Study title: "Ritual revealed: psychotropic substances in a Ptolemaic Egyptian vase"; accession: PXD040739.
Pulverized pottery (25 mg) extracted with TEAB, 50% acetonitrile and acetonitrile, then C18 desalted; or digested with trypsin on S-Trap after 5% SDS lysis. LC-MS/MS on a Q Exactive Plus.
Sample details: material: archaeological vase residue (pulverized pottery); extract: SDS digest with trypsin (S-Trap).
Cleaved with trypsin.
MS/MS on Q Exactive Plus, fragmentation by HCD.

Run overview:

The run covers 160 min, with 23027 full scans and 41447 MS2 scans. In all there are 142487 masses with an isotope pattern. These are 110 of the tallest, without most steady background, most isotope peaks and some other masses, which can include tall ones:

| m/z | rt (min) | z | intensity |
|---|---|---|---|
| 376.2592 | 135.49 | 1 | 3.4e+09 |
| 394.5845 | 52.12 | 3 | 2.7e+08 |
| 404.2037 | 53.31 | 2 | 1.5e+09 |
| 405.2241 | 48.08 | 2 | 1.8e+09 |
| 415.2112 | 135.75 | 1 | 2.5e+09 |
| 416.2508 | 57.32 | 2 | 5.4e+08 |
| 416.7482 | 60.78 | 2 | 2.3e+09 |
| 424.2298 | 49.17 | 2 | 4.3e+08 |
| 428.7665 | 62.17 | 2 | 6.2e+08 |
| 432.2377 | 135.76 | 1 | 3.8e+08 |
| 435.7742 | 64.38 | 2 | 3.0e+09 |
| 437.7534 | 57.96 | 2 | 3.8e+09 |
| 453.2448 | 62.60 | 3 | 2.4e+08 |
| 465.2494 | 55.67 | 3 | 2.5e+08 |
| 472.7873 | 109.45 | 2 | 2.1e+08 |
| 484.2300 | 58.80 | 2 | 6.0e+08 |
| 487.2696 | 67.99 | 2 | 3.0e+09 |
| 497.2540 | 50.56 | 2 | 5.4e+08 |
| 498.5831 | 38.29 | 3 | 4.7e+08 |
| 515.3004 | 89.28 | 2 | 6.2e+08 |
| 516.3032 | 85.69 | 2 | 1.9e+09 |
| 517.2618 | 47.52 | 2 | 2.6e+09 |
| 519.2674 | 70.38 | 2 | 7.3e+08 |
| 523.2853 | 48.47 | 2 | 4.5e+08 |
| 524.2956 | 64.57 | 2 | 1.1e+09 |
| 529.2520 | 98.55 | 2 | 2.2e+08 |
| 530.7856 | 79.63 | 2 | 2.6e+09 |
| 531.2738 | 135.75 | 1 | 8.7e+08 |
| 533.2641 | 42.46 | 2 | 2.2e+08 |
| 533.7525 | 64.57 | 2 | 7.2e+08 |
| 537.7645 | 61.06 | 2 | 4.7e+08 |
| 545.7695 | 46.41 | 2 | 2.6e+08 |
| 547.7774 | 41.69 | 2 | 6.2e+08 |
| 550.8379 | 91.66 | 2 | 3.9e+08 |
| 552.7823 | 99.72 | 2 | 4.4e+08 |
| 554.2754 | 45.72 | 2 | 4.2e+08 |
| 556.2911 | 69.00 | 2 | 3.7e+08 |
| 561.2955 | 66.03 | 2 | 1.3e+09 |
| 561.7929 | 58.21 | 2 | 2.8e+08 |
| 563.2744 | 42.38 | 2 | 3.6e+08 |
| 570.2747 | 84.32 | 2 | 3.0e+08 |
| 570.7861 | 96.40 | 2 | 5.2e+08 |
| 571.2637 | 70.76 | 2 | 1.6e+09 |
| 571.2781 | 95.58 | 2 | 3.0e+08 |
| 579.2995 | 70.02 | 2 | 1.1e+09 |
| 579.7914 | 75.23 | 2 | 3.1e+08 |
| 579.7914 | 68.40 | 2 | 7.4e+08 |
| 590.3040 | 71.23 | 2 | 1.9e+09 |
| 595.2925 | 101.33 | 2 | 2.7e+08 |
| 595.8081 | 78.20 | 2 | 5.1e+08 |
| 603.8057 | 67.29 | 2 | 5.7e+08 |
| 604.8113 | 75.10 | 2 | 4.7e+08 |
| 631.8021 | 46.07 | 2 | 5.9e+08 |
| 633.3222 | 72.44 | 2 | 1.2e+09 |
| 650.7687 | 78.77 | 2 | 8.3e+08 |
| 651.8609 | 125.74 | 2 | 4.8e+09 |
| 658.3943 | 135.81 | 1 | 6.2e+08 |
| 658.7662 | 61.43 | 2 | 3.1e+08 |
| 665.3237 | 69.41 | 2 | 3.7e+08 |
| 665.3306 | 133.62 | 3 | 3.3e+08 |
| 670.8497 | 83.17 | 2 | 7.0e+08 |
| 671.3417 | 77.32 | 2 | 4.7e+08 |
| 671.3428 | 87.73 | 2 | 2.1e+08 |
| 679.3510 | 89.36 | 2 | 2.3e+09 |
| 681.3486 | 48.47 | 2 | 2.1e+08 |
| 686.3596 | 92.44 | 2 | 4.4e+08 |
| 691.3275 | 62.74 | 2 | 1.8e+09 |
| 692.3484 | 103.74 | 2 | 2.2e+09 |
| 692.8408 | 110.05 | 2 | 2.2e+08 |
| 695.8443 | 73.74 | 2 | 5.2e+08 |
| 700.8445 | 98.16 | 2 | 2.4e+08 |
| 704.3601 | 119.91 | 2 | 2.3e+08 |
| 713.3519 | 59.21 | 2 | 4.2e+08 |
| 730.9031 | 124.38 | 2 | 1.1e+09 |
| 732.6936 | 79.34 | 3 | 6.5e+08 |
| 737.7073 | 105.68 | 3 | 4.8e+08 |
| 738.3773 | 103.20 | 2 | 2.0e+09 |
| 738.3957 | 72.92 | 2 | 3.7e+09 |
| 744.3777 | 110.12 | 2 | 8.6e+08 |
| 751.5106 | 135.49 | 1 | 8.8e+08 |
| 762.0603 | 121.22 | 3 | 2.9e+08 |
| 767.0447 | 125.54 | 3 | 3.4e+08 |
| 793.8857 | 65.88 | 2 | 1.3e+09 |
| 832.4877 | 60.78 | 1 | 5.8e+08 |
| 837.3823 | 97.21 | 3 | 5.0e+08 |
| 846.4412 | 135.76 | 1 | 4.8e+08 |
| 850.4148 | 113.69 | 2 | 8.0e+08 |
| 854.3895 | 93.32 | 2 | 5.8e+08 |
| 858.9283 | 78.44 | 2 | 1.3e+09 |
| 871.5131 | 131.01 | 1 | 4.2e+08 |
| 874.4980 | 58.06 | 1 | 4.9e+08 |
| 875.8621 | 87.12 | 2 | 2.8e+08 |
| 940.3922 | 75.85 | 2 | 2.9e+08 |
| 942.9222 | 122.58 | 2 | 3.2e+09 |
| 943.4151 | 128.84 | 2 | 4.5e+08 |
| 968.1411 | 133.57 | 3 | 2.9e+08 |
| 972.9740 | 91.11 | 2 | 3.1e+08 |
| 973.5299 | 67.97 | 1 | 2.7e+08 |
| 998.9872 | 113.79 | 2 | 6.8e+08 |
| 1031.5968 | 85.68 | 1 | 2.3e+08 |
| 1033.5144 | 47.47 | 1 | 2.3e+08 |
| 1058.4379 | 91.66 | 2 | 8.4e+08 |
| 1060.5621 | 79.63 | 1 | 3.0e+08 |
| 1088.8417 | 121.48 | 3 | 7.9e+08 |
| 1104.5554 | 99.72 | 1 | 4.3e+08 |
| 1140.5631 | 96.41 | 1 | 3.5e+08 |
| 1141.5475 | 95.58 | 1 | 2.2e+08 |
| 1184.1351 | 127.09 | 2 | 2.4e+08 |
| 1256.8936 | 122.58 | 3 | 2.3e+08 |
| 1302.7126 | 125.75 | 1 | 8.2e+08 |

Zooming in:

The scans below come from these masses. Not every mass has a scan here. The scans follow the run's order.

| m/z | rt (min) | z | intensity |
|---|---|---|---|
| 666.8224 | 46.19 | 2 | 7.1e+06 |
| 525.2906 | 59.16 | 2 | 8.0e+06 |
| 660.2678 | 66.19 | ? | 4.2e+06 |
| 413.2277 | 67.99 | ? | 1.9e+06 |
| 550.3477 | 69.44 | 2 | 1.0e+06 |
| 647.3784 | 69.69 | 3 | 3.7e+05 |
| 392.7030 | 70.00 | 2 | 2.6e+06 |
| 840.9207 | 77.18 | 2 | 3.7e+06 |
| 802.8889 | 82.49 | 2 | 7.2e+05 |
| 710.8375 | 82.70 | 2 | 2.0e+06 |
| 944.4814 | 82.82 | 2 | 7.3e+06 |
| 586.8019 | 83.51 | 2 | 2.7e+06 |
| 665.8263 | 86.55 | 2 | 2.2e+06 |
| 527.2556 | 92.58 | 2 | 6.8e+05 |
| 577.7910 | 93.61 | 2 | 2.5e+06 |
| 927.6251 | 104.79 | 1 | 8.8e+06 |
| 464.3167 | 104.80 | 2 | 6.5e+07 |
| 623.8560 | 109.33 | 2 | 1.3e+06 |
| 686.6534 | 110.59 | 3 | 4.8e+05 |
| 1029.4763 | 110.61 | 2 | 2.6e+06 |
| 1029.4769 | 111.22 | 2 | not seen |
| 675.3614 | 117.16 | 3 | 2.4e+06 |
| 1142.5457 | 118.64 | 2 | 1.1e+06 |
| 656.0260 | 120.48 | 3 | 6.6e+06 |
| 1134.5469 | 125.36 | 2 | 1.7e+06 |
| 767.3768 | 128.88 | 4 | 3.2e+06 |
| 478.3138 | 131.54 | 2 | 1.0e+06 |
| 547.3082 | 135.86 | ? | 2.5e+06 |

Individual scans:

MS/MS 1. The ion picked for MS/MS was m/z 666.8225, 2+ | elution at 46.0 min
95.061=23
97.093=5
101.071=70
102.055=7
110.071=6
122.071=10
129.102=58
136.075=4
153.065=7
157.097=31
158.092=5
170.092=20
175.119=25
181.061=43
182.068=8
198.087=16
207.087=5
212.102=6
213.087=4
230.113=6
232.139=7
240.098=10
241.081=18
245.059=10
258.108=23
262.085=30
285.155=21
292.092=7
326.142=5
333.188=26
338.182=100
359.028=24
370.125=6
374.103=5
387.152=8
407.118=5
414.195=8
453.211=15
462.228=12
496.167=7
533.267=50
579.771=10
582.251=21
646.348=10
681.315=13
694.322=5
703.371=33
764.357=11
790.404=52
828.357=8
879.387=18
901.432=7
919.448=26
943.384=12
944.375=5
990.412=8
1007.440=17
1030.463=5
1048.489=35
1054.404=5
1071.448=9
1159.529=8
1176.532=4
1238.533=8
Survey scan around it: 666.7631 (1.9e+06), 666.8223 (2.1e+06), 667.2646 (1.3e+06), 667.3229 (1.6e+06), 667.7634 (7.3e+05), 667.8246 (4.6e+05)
Plausible peptides:
- GVQEESGLAETGR	99%
Interpreted peaks: 101.071 = Q immonium, 102.055 = E immonium, 129.102 = a2, 157.097 = b2, 158.092 = y1-NH3, 175.119 = y1, 232.139 = y2, 285.155 = b3, 333.188 = y3, 387.152 = QEE internal, 414.195 = b4, 462.228 = y4, 533.267 = y5, 579.771 = y11-H2O++, 646.348 = y6, 703.371 = y7, 790.404 = y8, 901.432 = y9-H2O, 919.448 = y9, 1048.489 = y10, 1159.529 = y11-NH3
Probable second peptide in the scan: NM(ox)QDM(ox)VEDYR [z=2] - 262.085 = b2, 338.182 = y2, 453.211 = y3, 582.251 = y4, 681.315 = y5, 828.357 = y6, 943.384 = y7

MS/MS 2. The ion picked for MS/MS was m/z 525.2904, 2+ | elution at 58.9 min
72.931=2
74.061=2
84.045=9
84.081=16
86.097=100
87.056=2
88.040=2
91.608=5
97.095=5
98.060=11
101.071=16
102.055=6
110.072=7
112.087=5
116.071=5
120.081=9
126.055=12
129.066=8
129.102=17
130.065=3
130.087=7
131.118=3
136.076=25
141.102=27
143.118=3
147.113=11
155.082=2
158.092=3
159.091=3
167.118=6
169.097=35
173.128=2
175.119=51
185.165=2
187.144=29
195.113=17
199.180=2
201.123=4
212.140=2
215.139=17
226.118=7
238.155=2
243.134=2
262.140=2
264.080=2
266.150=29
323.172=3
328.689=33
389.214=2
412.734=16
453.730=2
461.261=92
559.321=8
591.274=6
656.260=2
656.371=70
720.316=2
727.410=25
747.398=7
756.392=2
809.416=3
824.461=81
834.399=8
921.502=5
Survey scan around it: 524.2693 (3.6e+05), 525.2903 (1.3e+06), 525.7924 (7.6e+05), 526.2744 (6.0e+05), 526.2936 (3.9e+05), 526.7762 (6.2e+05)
Plausible peptides:
- GAPPAPGLVDR	99%
Interpreted peaks: 86.097 = L/I immonium, 88.040 = D immonium, 101.071 = a2, 112.087 = R-NH3 immonium, 129.066 = b2, 141.102 = AP-CO internal, 155.082 = PG internal, 158.092 = y1-NH3, 167.118 = PP-CO internal, 169.097 = AP internal, 175.119 = y1, 195.113 = PP internal, 226.118 = b3, 266.150 = APP internal, 323.172 = b4, 328.689 = y6++, 389.214 = y3, 412.734 = y8++, 461.261 = y9++, 559.321 = y5, 656.371 = y6, 727.410 = y7, 824.461 = y8

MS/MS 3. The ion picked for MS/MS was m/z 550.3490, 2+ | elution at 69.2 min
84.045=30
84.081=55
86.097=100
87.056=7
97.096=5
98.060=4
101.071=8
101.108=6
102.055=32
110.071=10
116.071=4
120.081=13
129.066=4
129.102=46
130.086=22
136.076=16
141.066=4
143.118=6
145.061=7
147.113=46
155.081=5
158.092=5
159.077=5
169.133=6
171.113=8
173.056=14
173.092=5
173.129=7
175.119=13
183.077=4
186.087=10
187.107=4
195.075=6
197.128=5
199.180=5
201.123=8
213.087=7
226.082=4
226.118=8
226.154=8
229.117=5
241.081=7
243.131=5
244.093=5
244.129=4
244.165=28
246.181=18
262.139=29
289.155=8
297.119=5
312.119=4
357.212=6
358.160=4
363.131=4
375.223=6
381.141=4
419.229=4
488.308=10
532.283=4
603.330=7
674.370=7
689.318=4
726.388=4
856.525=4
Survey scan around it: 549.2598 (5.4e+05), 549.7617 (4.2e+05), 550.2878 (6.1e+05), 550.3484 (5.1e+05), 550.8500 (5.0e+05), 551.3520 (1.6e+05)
Plausible peptides:
- KPVGVYVLPK	90%
Interpreted peaks: 84.081 = K-NH3 immonium, 86.097 = L/I immonium, 101.108 = a1, 129.102 = y1-H2O, 130.086 = y1-NH3, 136.076 = Y immonium, 147.113 = y1, 226.154 = b2, 244.165 = y2, 419.229 = VGVY internal, 856.525 = b8

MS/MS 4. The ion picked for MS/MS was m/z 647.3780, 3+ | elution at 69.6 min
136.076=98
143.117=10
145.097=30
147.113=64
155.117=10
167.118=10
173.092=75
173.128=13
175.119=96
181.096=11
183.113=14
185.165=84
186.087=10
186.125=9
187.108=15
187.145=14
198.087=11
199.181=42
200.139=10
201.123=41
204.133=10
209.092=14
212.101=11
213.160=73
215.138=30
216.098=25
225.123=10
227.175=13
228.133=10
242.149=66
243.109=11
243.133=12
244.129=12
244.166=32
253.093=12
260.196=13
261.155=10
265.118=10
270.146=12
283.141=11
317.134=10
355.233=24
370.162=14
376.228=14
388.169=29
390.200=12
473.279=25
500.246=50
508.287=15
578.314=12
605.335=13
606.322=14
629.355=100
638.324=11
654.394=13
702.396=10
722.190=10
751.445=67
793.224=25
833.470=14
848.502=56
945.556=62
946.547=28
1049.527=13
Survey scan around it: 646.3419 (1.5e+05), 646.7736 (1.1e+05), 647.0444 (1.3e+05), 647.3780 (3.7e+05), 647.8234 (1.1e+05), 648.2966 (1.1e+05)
Plausible peptides:
- VLLQIQGQNPPPPGQKPK via the M+1 peak	90%
Interpreted peaks: 147.113 = y1, 185.165 = a2, 213.160 = b2, 242.149 = y4-NH3++, 244.166 = y2, 283.141 = PGQ internal, 355.233 = y3-NH3, 376.228 = y7++, 473.279 = y9++, 508.287 = PPGQK internal, 654.394 = y6, 751.445 = y7, 848.502 = y8, 945.556 = y9

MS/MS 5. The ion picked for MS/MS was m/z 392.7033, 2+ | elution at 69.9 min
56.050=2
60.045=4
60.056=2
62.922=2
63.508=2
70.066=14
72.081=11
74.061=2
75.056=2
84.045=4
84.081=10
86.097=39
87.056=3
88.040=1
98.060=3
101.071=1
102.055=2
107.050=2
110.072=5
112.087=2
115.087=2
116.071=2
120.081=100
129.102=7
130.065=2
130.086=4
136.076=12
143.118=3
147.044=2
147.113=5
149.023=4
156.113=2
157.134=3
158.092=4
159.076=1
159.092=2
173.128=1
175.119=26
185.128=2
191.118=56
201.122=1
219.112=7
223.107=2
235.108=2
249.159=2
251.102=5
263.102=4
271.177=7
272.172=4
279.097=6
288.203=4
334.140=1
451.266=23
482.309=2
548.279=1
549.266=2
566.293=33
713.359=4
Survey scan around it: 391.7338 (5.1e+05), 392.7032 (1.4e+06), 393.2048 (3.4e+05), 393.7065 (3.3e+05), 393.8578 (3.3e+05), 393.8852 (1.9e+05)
Plausible peptides: none found

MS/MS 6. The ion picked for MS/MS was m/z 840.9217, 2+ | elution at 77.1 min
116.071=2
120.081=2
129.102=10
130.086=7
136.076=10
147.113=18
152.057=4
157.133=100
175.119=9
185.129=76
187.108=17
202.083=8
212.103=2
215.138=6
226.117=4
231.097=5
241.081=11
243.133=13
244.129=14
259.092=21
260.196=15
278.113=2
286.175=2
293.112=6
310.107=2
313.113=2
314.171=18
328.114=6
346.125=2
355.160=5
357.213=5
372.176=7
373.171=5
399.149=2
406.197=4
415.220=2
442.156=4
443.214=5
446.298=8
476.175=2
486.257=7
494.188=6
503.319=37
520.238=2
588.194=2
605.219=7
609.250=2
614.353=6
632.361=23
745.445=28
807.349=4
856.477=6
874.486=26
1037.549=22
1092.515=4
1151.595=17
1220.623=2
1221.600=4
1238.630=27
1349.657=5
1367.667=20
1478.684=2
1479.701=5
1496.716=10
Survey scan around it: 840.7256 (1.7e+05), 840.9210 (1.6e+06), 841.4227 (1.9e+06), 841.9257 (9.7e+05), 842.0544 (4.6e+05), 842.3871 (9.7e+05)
Plausible peptides:
- ALEESNYELEGK(cm)IK	75%
- other	25%
Interpreted peaks: 129.102 = y1-H2O, 130.086 = y1-NH3, 136.076 = Y immonium, 147.113 = y1, 157.133 = a2, 185.129 = b2, 202.083 = SN internal, 215.138 = LE-CO internal, 231.097 = EE-CO internal, 241.081 = EE-H2O internal, 243.133 = LE internal, 244.129 = GK(cm) internal, 259.092 = EE internal, 260.196 = y2, 278.113 = NY internal, 286.175 = a3, 293.112 = YE internal, 314.171 = b3, 328.114 = EES-H2O internal, 346.125 = EES internal, 355.160 = EGK(cm)-H2O internal, 357.213 = GK(cm)I internal, 372.176 = LEE internal, 373.171 = EGK(cm) internal, 406.197 = YEL internal, 415.220 = a4, 443.214 = b4, 446.298 = y3, 486.257 = LEGK(cm) internal, 494.188 = ESNY internal, 503.319 = y4, 520.238 = NYEL internal, 614.353 = y5-H2O, 632.361 = y5, 745.445 = y6, 807.349 = b7, 856.477 = y7-H2O, 874.486 = y7, 1037.549 = y8, 1151.595 = y9, 1220.623 = y10-H2O, 1221.600 = y10-NH3, 1238.630 = y10, 1349.657 = y11-H2O, 1367.667 = y11, 1496.716 = y12

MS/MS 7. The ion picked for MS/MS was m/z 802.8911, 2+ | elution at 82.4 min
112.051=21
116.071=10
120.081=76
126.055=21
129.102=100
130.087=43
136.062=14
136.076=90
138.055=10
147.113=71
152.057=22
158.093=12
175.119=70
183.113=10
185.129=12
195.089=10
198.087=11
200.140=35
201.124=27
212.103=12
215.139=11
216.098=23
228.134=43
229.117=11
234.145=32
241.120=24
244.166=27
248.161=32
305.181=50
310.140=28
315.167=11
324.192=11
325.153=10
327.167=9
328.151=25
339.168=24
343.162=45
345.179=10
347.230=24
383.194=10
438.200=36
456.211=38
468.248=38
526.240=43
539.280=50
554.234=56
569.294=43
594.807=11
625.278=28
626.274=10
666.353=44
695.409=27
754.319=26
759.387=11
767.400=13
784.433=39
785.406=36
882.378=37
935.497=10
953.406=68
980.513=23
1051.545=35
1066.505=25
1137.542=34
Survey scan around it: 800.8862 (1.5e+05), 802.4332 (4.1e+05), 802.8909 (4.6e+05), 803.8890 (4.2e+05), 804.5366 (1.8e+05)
Plausible peptides:
- (pyro)-QGTFHAEQAIAYGTK	99%
Interpreted peaks: 120.081 = F immonium, 129.102 = y1-H2O, 130.087 = y1-NH3, 136.076 = Y immonium, 147.113 = y1, 185.129 = AI internal, 248.161 = y2, 305.181 = y3, 468.248 = y4, 526.240 = a5, 539.280 = y5, 554.234 = b5, 594.807 = y11++, 625.278 = b6, 754.319 = b7, 882.378 = b8, 953.406 = b9, 980.513 = y9, 1051.545 = y10, 1066.505 = b10, 1137.542 = b11

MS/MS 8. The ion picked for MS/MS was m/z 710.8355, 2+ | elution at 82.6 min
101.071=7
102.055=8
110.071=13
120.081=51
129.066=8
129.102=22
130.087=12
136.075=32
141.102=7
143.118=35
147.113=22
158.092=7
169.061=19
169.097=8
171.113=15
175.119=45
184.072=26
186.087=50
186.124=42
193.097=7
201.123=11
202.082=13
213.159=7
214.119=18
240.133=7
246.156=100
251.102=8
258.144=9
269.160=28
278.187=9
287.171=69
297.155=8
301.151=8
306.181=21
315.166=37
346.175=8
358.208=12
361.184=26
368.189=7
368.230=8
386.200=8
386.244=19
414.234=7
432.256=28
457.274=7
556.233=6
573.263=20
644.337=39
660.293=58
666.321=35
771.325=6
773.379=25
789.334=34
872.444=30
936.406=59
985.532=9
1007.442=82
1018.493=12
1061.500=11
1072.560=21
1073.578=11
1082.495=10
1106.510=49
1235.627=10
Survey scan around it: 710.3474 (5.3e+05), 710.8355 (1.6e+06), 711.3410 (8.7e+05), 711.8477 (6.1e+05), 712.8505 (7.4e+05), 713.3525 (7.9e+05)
Plausible peptides:
- GSGIVAFESPDDAR	90%
Interpreted peaks: 102.055 = E immonium, 120.081 = F immonium, 143.118 = GI-CO internal, 158.092 = y1-NH3, 171.113 = GI internal, 175.119 = y1, 184.072 = b3-H2O, 202.082 = b3, 213.159 = IV internal, 240.133 = SGI-H2O internal, 246.156 = y2, 258.144 = SGI internal, 287.171 = a4, 297.155 = b4-H2O, 315.166 = b4, 361.184 = y3, 414.234 = b5, 556.233 = y5-NH3, 573.263 = y5, 660.293 = y6, 771.325 = y7-H2O, 789.334 = y7, 936.406 = y8, 1007.442 = y9, 1106.510 = y10

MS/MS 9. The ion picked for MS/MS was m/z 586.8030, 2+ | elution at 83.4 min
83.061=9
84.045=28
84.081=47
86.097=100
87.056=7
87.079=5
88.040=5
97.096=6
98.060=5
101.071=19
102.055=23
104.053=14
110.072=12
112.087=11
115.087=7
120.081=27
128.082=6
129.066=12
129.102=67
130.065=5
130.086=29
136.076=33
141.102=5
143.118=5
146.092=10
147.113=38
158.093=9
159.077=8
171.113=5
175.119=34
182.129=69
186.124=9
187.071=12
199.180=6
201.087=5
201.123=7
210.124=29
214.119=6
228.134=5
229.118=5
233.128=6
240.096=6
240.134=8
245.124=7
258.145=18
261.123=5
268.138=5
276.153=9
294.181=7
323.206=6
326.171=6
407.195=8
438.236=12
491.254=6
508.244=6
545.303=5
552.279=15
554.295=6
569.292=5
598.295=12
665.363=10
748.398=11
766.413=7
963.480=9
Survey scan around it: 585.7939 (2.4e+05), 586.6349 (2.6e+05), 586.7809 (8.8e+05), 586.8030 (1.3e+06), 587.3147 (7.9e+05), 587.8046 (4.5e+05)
Plausible peptides:
- AVFSFLTMEK	99%
Interpreted peaks: 84.045 = E-H2O immonium, 84.081 = K-NH3 immonium, 86.097 = L/I immonium, 102.055 = E immonium, 104.053 = M immonium, 120.081 = F immonium, 129.102 = y1-H2O, 130.086 = y1-NH3, 143.118 = a2, 147.113 = y1, 171.113 = b2, 258.145 = y2-H2O, 276.153 = y2, 407.195 = y3, 508.244 = y4, 552.279 = b5, 665.363 = b6, 748.398 = b7-H2O, 766.413 = b7

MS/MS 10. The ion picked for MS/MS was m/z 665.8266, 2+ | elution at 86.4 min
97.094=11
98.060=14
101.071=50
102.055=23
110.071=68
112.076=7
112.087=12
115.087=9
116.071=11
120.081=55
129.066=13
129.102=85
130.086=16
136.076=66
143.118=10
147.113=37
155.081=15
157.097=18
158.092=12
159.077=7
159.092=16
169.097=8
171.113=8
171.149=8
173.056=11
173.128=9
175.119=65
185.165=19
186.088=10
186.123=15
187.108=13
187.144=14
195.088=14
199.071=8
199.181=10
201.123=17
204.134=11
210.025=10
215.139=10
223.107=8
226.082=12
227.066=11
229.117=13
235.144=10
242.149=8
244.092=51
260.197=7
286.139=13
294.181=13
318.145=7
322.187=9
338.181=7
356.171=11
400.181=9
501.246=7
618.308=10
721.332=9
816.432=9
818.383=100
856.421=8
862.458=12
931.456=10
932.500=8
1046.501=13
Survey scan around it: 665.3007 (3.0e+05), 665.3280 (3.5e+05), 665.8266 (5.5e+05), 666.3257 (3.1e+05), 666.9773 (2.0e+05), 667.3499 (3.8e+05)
Plausible peptides:
- GVQDLPGYYYR	99%
Interpreted peaks: 101.071 = Q immonium, 112.087 = R-NH3 immonium, 129.102 = a2, 136.076 = Y immonium, 157.097 = b2, 158.092 = y1-NH3, 175.119 = y1, 318.145 = PGY internal, 338.181 = y2, 400.181 = b4, 501.246 = y3, 721.332 = y5, 818.383 = y6, 931.456 = y7, 1046.501 = y8

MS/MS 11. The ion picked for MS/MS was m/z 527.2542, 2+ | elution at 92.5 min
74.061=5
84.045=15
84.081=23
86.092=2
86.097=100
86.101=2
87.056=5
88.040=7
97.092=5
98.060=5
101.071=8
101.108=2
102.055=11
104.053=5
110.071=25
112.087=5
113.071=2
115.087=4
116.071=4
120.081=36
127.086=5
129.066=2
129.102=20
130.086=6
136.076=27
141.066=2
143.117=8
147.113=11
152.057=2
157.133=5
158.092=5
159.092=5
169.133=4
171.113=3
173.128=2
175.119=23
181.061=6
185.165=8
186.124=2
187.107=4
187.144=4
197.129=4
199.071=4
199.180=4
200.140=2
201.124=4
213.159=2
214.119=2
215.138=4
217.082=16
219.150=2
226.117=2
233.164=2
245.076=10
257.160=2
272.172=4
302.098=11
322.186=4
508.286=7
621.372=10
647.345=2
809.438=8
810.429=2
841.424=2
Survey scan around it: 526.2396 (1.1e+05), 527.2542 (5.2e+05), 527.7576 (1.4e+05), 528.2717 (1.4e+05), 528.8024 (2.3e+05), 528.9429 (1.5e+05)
Plausible peptides:
- DEGMLAYVR	98%
Interpreted peaks: 84.045 = E-H2O immonium, 86.097 = L/I immonium, 88.040 = a1, 102.055 = E immonium, 104.053 = M immonium, 112.087 = R-NH3 immonium, 136.076 = Y immonium, 158.092 = y1-NH3, 175.119 = y1, 217.082 = a2, 245.076 = b2, 257.160 = y2-NH3, 302.098 = b3, 508.286 = y4, 621.372 = y5, 809.438 = y7

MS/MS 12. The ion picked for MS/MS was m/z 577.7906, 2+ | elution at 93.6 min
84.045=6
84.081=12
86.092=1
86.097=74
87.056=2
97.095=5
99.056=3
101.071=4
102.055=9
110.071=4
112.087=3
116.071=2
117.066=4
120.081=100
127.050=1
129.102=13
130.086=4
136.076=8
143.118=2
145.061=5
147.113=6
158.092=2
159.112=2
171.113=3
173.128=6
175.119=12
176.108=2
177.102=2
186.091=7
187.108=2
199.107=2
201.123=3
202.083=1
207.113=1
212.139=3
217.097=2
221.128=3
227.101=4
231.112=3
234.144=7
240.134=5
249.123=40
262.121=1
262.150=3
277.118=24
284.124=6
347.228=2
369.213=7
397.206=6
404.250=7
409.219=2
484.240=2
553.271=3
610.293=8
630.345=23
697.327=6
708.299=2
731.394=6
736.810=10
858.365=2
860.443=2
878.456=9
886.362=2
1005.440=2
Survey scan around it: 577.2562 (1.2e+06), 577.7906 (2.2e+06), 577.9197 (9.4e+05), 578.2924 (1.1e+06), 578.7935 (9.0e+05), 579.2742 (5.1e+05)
Plausible peptides:
- FEFTPEGISK	99%
Interpreted peaks: 84.045 = E-H2O immonium, 84.081 = K-NH3 immonium, 86.097 = L/I immonium, 102.055 = E immonium, 120.081 = F immonium, 129.102 = y1-H2O, 130.086 = y1-NH3, 143.118 = GI-CO internal, 147.113 = y1, 171.113 = GI internal, 173.128 = IS-CO internal, 199.107 = TP internal, 201.123 = IS internal, 227.101 = PE internal, 234.144 = y2, 249.123 = a2, 277.118 = b2, 284.124 = PEG internal, 347.228 = y3, 397.206 = PEGI internal, 404.250 = y4, 484.240 = PEGIS internal, 630.345 = y6, 731.394 = y7, 860.443 = y8-H2O, 878.456 = y8

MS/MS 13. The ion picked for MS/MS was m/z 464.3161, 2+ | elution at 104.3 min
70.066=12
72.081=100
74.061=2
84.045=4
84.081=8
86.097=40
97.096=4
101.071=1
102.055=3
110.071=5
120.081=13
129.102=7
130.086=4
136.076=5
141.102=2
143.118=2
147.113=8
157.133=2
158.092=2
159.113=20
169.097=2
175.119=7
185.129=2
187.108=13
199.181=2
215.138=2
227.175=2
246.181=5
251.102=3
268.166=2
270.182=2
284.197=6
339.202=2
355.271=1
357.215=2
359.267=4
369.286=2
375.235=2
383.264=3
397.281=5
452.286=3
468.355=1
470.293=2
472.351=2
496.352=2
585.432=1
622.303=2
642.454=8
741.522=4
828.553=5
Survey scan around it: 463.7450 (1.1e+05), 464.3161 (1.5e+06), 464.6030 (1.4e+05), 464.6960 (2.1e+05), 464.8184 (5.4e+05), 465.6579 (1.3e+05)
Plausible peptides:
- VSVGLLLVK	99%
Interpreted peaks: 72.081 = V immonium, 84.081 = K-NH3 immonium, 86.097 = L/I immonium, 129.102 = y1-H2O, 130.086 = y1-NH3, 147.113 = y1, 159.113 = a2, 169.097 = b2-H2O, 187.108 = b2, 199.181 = LL-CO internal, 227.175 = LL internal, 246.181 = y2, 268.166 = b3-H2O, 270.182 = VGL internal, 284.197 = GLL internal, 357.215 = SVGL internal, 359.267 = y3, 383.264 = VGLL internal, 397.281 = GLLL internal, 472.351 = y4, 585.432 = y5, 642.454 = y6, 741.522 = y7, 828.553 = y8

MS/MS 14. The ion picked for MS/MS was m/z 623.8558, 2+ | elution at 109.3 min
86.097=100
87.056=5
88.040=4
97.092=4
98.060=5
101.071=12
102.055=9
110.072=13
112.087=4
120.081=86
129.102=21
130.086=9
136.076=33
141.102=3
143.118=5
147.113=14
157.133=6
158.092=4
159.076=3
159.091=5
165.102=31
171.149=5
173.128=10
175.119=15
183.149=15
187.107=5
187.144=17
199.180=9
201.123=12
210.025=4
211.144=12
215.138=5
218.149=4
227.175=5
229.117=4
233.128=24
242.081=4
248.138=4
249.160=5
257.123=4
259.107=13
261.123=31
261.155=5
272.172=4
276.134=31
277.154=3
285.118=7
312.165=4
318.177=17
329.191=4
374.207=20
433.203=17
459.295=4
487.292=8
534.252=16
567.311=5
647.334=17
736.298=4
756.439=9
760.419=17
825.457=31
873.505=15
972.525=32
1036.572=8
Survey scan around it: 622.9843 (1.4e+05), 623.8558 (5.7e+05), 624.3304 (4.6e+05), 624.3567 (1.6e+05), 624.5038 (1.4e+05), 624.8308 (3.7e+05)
Plausible peptides:
- IPYILLTN(deam)GGGK	99%
Interpreted peaks: 86.097 = L/I immonium, 129.102 = y1-H2O, 130.086 = y1-NH3, 136.076 = Y immonium, 147.113 = y1, 183.149 = a2, 187.107 = y2-NH3, 211.144 = b2, 261.155 = y3, 318.177 = y4, 374.207 = b3, 433.203 = y5, 459.295 = a4, 487.292 = b4, 534.252 = y6, 567.311 = y11++, 647.334 = y7, 760.419 = y8, 873.505 = y9, 1036.572 = y10

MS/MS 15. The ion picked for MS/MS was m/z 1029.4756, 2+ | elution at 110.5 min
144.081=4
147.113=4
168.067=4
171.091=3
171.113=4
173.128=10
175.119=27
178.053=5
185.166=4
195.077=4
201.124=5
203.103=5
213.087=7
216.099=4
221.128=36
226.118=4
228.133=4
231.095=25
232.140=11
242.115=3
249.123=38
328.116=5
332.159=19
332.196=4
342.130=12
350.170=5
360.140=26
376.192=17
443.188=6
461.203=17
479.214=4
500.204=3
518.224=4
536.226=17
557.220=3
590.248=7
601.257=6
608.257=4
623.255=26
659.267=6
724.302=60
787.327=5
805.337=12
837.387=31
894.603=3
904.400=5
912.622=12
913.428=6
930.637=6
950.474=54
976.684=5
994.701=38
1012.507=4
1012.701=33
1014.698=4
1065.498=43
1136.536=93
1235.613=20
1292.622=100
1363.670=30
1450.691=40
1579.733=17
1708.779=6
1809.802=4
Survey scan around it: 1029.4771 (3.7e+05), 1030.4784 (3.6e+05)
Plausible peptides:
- TFTEESAGVADLITSC(cam)SGGR	99%
Interpreted peaks: 171.113 = VA internal, 175.119 = y1, 203.103 = TE-CO internal, 213.087 = TE-H2O internal, 216.099 = SAG internal, 221.128 = a2, 228.133 = AGV internal, 231.095 = TE internal, 232.140 = y2, 249.123 = b2, 332.159 = b3-H2O, 342.130 = TEE-H2O internal, 350.170 = b3, 360.140 = TEE internal, 376.192 = y4, 461.203 = b4-H2O, 479.214 = b4, 536.226 = y5, 590.248 = b5-H2O, 608.257 = b5, 623.255 = y6, 724.302 = y7, 805.337 = b8-H2O, 837.387 = y8, 904.400 = b9-H2O, 950.474 = y9, 1065.498 = y10, 1136.536 = y11, 1235.613 = y12, 1292.622 = y13, 1363.670 = y14, 1450.691 = y15, 1579.733 = y16, 1708.779 = y17

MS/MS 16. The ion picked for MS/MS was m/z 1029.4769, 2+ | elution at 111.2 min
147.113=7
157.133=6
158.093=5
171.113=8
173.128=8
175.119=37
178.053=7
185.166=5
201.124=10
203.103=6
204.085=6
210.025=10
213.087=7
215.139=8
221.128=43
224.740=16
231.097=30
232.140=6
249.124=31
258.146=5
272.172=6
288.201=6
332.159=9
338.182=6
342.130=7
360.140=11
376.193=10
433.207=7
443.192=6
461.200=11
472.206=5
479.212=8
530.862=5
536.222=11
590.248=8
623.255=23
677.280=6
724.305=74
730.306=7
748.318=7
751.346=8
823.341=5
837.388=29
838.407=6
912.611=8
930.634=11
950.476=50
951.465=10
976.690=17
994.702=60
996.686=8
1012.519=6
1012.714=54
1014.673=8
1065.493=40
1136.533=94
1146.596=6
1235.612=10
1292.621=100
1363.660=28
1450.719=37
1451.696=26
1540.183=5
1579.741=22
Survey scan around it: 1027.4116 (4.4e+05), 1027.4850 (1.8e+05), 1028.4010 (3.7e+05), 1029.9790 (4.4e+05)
The same precursor as scan 15. Shared peaks include scan 15's y8, y9, y10, y11, y12, y13, y14 and y16.
Plausible peptides:
- TFTEESAGVADLITSC(cam)SGGR	99%
Interpreted peaks: 158.093 = y1-NH3, 171.113 = VA internal, 175.119 = y1, 203.103 = TE-CO internal, 213.087 = TE-H2O internal, 215.139 = IT internal, 221.128 = a2, 231.097 = TE internal, 232.140 = y2, 249.124 = b2, 332.159 = b3-H2O, 342.130 = TEE-H2O internal, 360.140 = TEE internal, 376.193 = y4, 461.200 = b4-H2O, 479.212 = b4, 536.222 = y5, 590.248 = b5-H2O, 623.255 = y6, 677.280 = b6-H2O, 724.305 = y7, 748.318 = b7-H2O, 823.341 = b8, 837.388 = y8, 950.476 = y9, 1065.493 = y10, 1136.533 = y11, 1235.612 = y12, 1292.621 = y13, 1363.660 = y14, 1579.741 = y16

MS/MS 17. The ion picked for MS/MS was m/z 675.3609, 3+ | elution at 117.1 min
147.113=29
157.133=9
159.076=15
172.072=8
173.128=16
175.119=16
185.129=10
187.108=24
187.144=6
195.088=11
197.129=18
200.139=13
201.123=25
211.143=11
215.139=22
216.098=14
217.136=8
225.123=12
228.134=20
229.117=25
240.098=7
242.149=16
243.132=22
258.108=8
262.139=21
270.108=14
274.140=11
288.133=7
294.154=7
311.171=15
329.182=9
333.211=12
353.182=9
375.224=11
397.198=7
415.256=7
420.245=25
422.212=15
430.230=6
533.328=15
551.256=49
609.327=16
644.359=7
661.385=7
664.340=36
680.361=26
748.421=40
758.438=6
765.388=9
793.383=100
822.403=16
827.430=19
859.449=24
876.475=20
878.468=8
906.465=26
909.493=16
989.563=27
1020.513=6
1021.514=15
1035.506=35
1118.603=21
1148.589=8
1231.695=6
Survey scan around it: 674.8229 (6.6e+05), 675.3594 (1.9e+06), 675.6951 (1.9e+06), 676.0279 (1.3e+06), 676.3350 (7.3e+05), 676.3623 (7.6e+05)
Plausible peptides:
- HGVQELEIELQSQLSK(cm)K	75%
- other	25%
Interpreted peaks: 147.113 = y1, 173.128 = LS-CO internal, 195.088 = b2, 200.139 = VQ-CO internal, 201.123 = LS internal, 215.139 = EL-CO internal, 216.098 = QS internal, 225.123 = EL-H2O internal, 228.134 = VQ internal, 240.098 = QE-H2O internal, 242.149 = LQ internal, 243.132 = EL internal, 258.108 = QE internal, 274.140 = SK(cm) internal, 294.154 = b3, 311.171 = LQS-H2O internal, 329.182 = LQS internal, 333.211 = y2, 397.198 = b7++, 420.245 = y3, 422.212 = b4, 430.230 = y7-NH3++, 533.328 = y4, 551.256 = b5, 644.359 = y5-NH3, 661.385 = y5, 664.340 = b6, 748.421 = y6, 765.388 = a7, 793.383 = b7, 859.449 = y7-NH3, 876.475 = y7, 878.468 = a8, 906.465 = b8, 989.563 = y8, 1035.506 = b9, 1118.603 = y9, 1148.589 = b10, 1231.695 = y10

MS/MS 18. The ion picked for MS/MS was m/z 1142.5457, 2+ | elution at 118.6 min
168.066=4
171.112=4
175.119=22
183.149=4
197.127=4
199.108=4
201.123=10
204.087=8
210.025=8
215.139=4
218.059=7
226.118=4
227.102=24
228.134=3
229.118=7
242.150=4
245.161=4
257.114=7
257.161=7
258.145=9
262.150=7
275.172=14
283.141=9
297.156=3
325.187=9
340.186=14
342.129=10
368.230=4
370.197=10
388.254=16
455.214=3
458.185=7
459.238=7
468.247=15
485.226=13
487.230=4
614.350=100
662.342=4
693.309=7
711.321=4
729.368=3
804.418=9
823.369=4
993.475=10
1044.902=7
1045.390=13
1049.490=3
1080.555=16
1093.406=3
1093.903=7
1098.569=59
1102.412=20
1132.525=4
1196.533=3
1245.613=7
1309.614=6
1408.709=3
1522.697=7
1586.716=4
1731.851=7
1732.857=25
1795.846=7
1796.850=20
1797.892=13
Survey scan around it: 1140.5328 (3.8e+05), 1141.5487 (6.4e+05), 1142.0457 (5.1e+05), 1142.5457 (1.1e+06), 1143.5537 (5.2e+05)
Plausible peptides:
- GVGC(cam)IPINYLM(ox)EDAATAEVSR via the M+2 peak	40%
- GVGC(cam)IPIN(deam)YLM(ox)EDAATAEVSR via the M+1 peak	5%
- other	55%
Either deamidation, or the instrument picked a heavier isotope.
Interpreted peaks (first sequence): 175.119 = y1, 262.150 = y2, 459.238 = a5, 487.230 = b5, 662.342 = y6, 804.418 = y8, 1132.525 = precursor-H2O++, 1731.851 = y16-CH4SO, 1732.857 = y16-CH4SO M+1, 1795.846 = y16, 1796.850 = y16 M+1

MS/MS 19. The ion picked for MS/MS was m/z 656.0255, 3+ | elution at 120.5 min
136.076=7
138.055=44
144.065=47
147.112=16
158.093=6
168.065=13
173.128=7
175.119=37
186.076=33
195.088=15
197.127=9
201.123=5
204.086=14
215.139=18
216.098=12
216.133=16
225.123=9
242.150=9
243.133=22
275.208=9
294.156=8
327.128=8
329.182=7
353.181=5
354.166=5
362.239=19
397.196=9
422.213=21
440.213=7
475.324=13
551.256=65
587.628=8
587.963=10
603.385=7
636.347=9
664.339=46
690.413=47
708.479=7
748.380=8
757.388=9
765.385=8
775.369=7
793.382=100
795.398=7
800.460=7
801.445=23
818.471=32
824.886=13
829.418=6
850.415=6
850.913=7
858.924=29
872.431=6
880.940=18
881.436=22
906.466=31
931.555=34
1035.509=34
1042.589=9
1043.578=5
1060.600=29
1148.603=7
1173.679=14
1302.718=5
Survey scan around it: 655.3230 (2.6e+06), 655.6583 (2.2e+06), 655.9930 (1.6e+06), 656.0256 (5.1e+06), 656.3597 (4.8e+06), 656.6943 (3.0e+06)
Plausible peptides:
- HGVQELEIELQSQLSKK	99%
Interpreted peaks: 147.112 = y1, 173.128 = LS-CO internal, 195.088 = b2, 201.123 = LS internal, 215.139 = EL-CO internal, 216.098 = QS internal, 216.133 = SK internal, 225.123 = EL-H2O internal, 242.150 = LQ internal, 243.133 = EL internal, 275.208 = y2, 294.156 = b3, 329.182 = LQS internal, 362.239 = y3, 397.196 = b7++, 422.213 = b4, 475.324 = y4, 551.256 = b5, 603.385 = y5, 636.347 = a6, 664.339 = b6, 690.413 = y6, 765.385 = a7, 775.369 = b7-H2O, 793.382 = b7, 800.460 = y7-H2O, 801.445 = y7-NH3, 818.471 = y7, 906.466 = b8, 931.555 = y8, 1035.509 = b9, 1042.589 = y9-H2O, 1043.578 = y9-NH3, 1060.600 = y9, 1148.603 = b10, 1173.679 = y10, 1302.718 = y11

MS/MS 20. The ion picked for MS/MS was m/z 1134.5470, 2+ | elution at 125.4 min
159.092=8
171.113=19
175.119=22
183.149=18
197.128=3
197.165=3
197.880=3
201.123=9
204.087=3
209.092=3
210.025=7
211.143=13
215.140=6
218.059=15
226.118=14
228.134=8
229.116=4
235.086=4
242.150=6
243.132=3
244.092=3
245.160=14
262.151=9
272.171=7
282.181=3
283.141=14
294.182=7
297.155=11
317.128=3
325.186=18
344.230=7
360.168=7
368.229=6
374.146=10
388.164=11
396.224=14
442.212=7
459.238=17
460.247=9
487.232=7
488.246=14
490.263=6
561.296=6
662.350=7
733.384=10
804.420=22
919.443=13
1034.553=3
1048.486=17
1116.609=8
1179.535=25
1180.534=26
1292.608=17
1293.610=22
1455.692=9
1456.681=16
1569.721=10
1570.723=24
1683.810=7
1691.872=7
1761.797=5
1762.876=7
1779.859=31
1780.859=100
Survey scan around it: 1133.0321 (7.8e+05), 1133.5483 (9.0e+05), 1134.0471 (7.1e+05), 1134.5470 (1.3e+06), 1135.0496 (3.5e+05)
Plausible peptides:
- GVGC(cam)IPINYLMEDAATAEVSR via the M+2 peak	75%
- GVGC(cam)IPIN(deam)YLMEDAATAEVSR via the M+1 peak	25%
Either deamidation, or the instrument picked a heavier isotope.
Interpreted peaks (first sequence): 175.119 = y1, 262.151 = y2, 317.128 = VGC(cam) internal, 325.186 = PIN internal, 374.146 = b4, 459.238 = a5, 487.232 = b5, 490.263 = y4, 561.296 = y5, 662.350 = y6, 733.384 = y7, 804.420 = y8, 919.443 = y9, 1048.486 = y10, 1179.535 = y11, 1180.534 = y11 M+1, 1292.608 = y12, 1293.610 = y12 M+1, 1455.692 = y13, 1569.721 = y14, 1570.723 = y14 M+1, 1779.859 = y16, 1780.859 = y16 M+1

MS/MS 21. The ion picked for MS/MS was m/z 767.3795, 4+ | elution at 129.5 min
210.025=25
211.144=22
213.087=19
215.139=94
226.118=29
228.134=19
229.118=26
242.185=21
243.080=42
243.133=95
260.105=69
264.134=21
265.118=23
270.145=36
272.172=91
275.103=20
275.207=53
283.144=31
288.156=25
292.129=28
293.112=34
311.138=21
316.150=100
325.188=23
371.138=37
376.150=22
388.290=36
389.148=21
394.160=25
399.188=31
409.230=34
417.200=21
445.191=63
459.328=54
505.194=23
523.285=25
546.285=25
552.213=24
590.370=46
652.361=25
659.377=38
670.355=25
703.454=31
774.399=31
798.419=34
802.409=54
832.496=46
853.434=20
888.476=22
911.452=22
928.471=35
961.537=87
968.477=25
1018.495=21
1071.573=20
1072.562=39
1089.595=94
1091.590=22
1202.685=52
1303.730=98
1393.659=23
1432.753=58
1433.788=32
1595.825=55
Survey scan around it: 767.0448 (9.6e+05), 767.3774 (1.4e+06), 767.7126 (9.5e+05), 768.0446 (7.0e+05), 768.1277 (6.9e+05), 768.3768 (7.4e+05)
Plausible peptides:
- TPPAGVFYQGWSATPIAN(-nh3)GSLGHDIHHPR	35%
- other	65%
Interpreted peaks: 272.172 = y2, 409.230 = y3, 523.285 = b6, 546.285 = y4, 659.377 = y5, 670.355 = b7, 774.399 = y6, 802.409 = y15++, 911.452 = y7, 968.477 = y8, 1018.495 = b10, 1393.659 = y13

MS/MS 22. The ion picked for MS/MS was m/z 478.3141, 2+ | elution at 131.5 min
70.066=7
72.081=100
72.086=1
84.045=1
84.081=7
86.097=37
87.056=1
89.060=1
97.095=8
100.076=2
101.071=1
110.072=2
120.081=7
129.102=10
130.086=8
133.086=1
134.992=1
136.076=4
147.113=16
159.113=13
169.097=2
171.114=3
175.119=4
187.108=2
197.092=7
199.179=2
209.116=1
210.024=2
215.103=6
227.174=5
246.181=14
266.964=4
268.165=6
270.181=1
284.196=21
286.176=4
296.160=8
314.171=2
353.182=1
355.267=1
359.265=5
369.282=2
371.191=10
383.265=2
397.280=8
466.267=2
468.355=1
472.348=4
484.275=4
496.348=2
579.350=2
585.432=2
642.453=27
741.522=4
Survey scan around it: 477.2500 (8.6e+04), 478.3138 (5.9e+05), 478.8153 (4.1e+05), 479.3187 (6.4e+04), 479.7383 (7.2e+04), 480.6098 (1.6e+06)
Compared with scan 13, this peptide measures about 28.00 Da heavier. The peaks in common include that scan's y1, y2, y3, y4, y5, y6 and y7. Moved by the same mass: scan 13's b2 to 215.103.
Plausible peptides:
- (fo)-VSVGLLLVK	75%
- VS(fo)VGLLLVK	10%
Too few site-determining ions to place the modification firmly.
Interpreted peaks (first sequence): 72.081 = V immonium, 84.081 = K-NH3 immonium, 86.097 = L/I immonium, 100.076 = a1, 129.102 = y1-H2O, 130.086 = y1-NH3, 147.113 = y1, 171.114 = GL internal, 187.108 = a2, 197.092 = b2-H2O, 199.179 = LL-CO internal, 215.103 = b2, 227.174 = LL internal, 246.181 = y2, 270.181 = VGL internal, 284.196 = GLL internal, 286.176 = a3, 296.160 = b3-H2O, 314.171 = b3, 353.182 = b4-H2O, 359.265 = y3, 371.191 = b4, 383.265 = VGLL internal, 397.280 = GLLL internal, 466.267 = b5-H2O, 472.348 = y4, 484.275 = b5, 579.350 = b6-H2O, 585.432 = y5, 642.453 = y6, 741.522 = y7

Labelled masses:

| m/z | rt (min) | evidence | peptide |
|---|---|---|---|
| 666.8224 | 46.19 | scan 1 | GVQEESGLAETGR |
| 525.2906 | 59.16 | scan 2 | GAPPAPGLVDR |
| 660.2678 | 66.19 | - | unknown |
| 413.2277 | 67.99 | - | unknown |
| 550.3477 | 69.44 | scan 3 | KPVGVYVLPK |
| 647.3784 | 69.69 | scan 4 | VLLQIQGQNPPPPGQKPK via the M+1 peak |
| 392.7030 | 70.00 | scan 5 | unknown |
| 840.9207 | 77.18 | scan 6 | ALEESNYELEGK(cm)IK (uncertain) |
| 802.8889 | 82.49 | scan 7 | (pyro)-QGTFHAEQAIAYGTK |
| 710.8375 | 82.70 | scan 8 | GSGIVAFESPDDAR |
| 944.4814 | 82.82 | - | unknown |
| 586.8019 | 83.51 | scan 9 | AVFSFLTMEK |
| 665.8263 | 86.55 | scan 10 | GVQDLPGYYYR |
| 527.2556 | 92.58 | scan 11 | DEGMLAYVR |
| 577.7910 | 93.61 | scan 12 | FEFTPEGISK |
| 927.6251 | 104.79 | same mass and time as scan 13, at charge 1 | VSVGLLLVK |
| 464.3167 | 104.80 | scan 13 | VSVGLLLVK |
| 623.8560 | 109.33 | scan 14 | IPYILLTN(deam)GGGK |
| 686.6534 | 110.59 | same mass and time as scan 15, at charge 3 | TFTEESAGVADLITSC(cam)SGGR |
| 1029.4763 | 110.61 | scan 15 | TFTEESAGVADLITSC(cam)SGGR |
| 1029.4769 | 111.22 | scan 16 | TFTEESAGVADLITSC(cam)SGGR |
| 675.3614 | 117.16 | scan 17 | HGVQELEIELQSQLSK(cm)K (uncertain) |
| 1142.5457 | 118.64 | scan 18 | GVGC(cam)IPINYLM(ox)EDAATAEVSR via the M+2 peak (only a guess) |
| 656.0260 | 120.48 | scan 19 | HGVQELEIELQSQLSKK |
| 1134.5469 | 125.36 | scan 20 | GVGC(cam)IPINYLMEDAATAEVSR via the M+2 peak (uncertain) |
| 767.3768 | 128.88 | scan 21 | TPPAGVFYQGWSATPIAN(-nh3)GSLGHDIHHPR (only a guess) |
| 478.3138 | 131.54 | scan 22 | (fo)-VSVGLLLVK (site uncertain) |
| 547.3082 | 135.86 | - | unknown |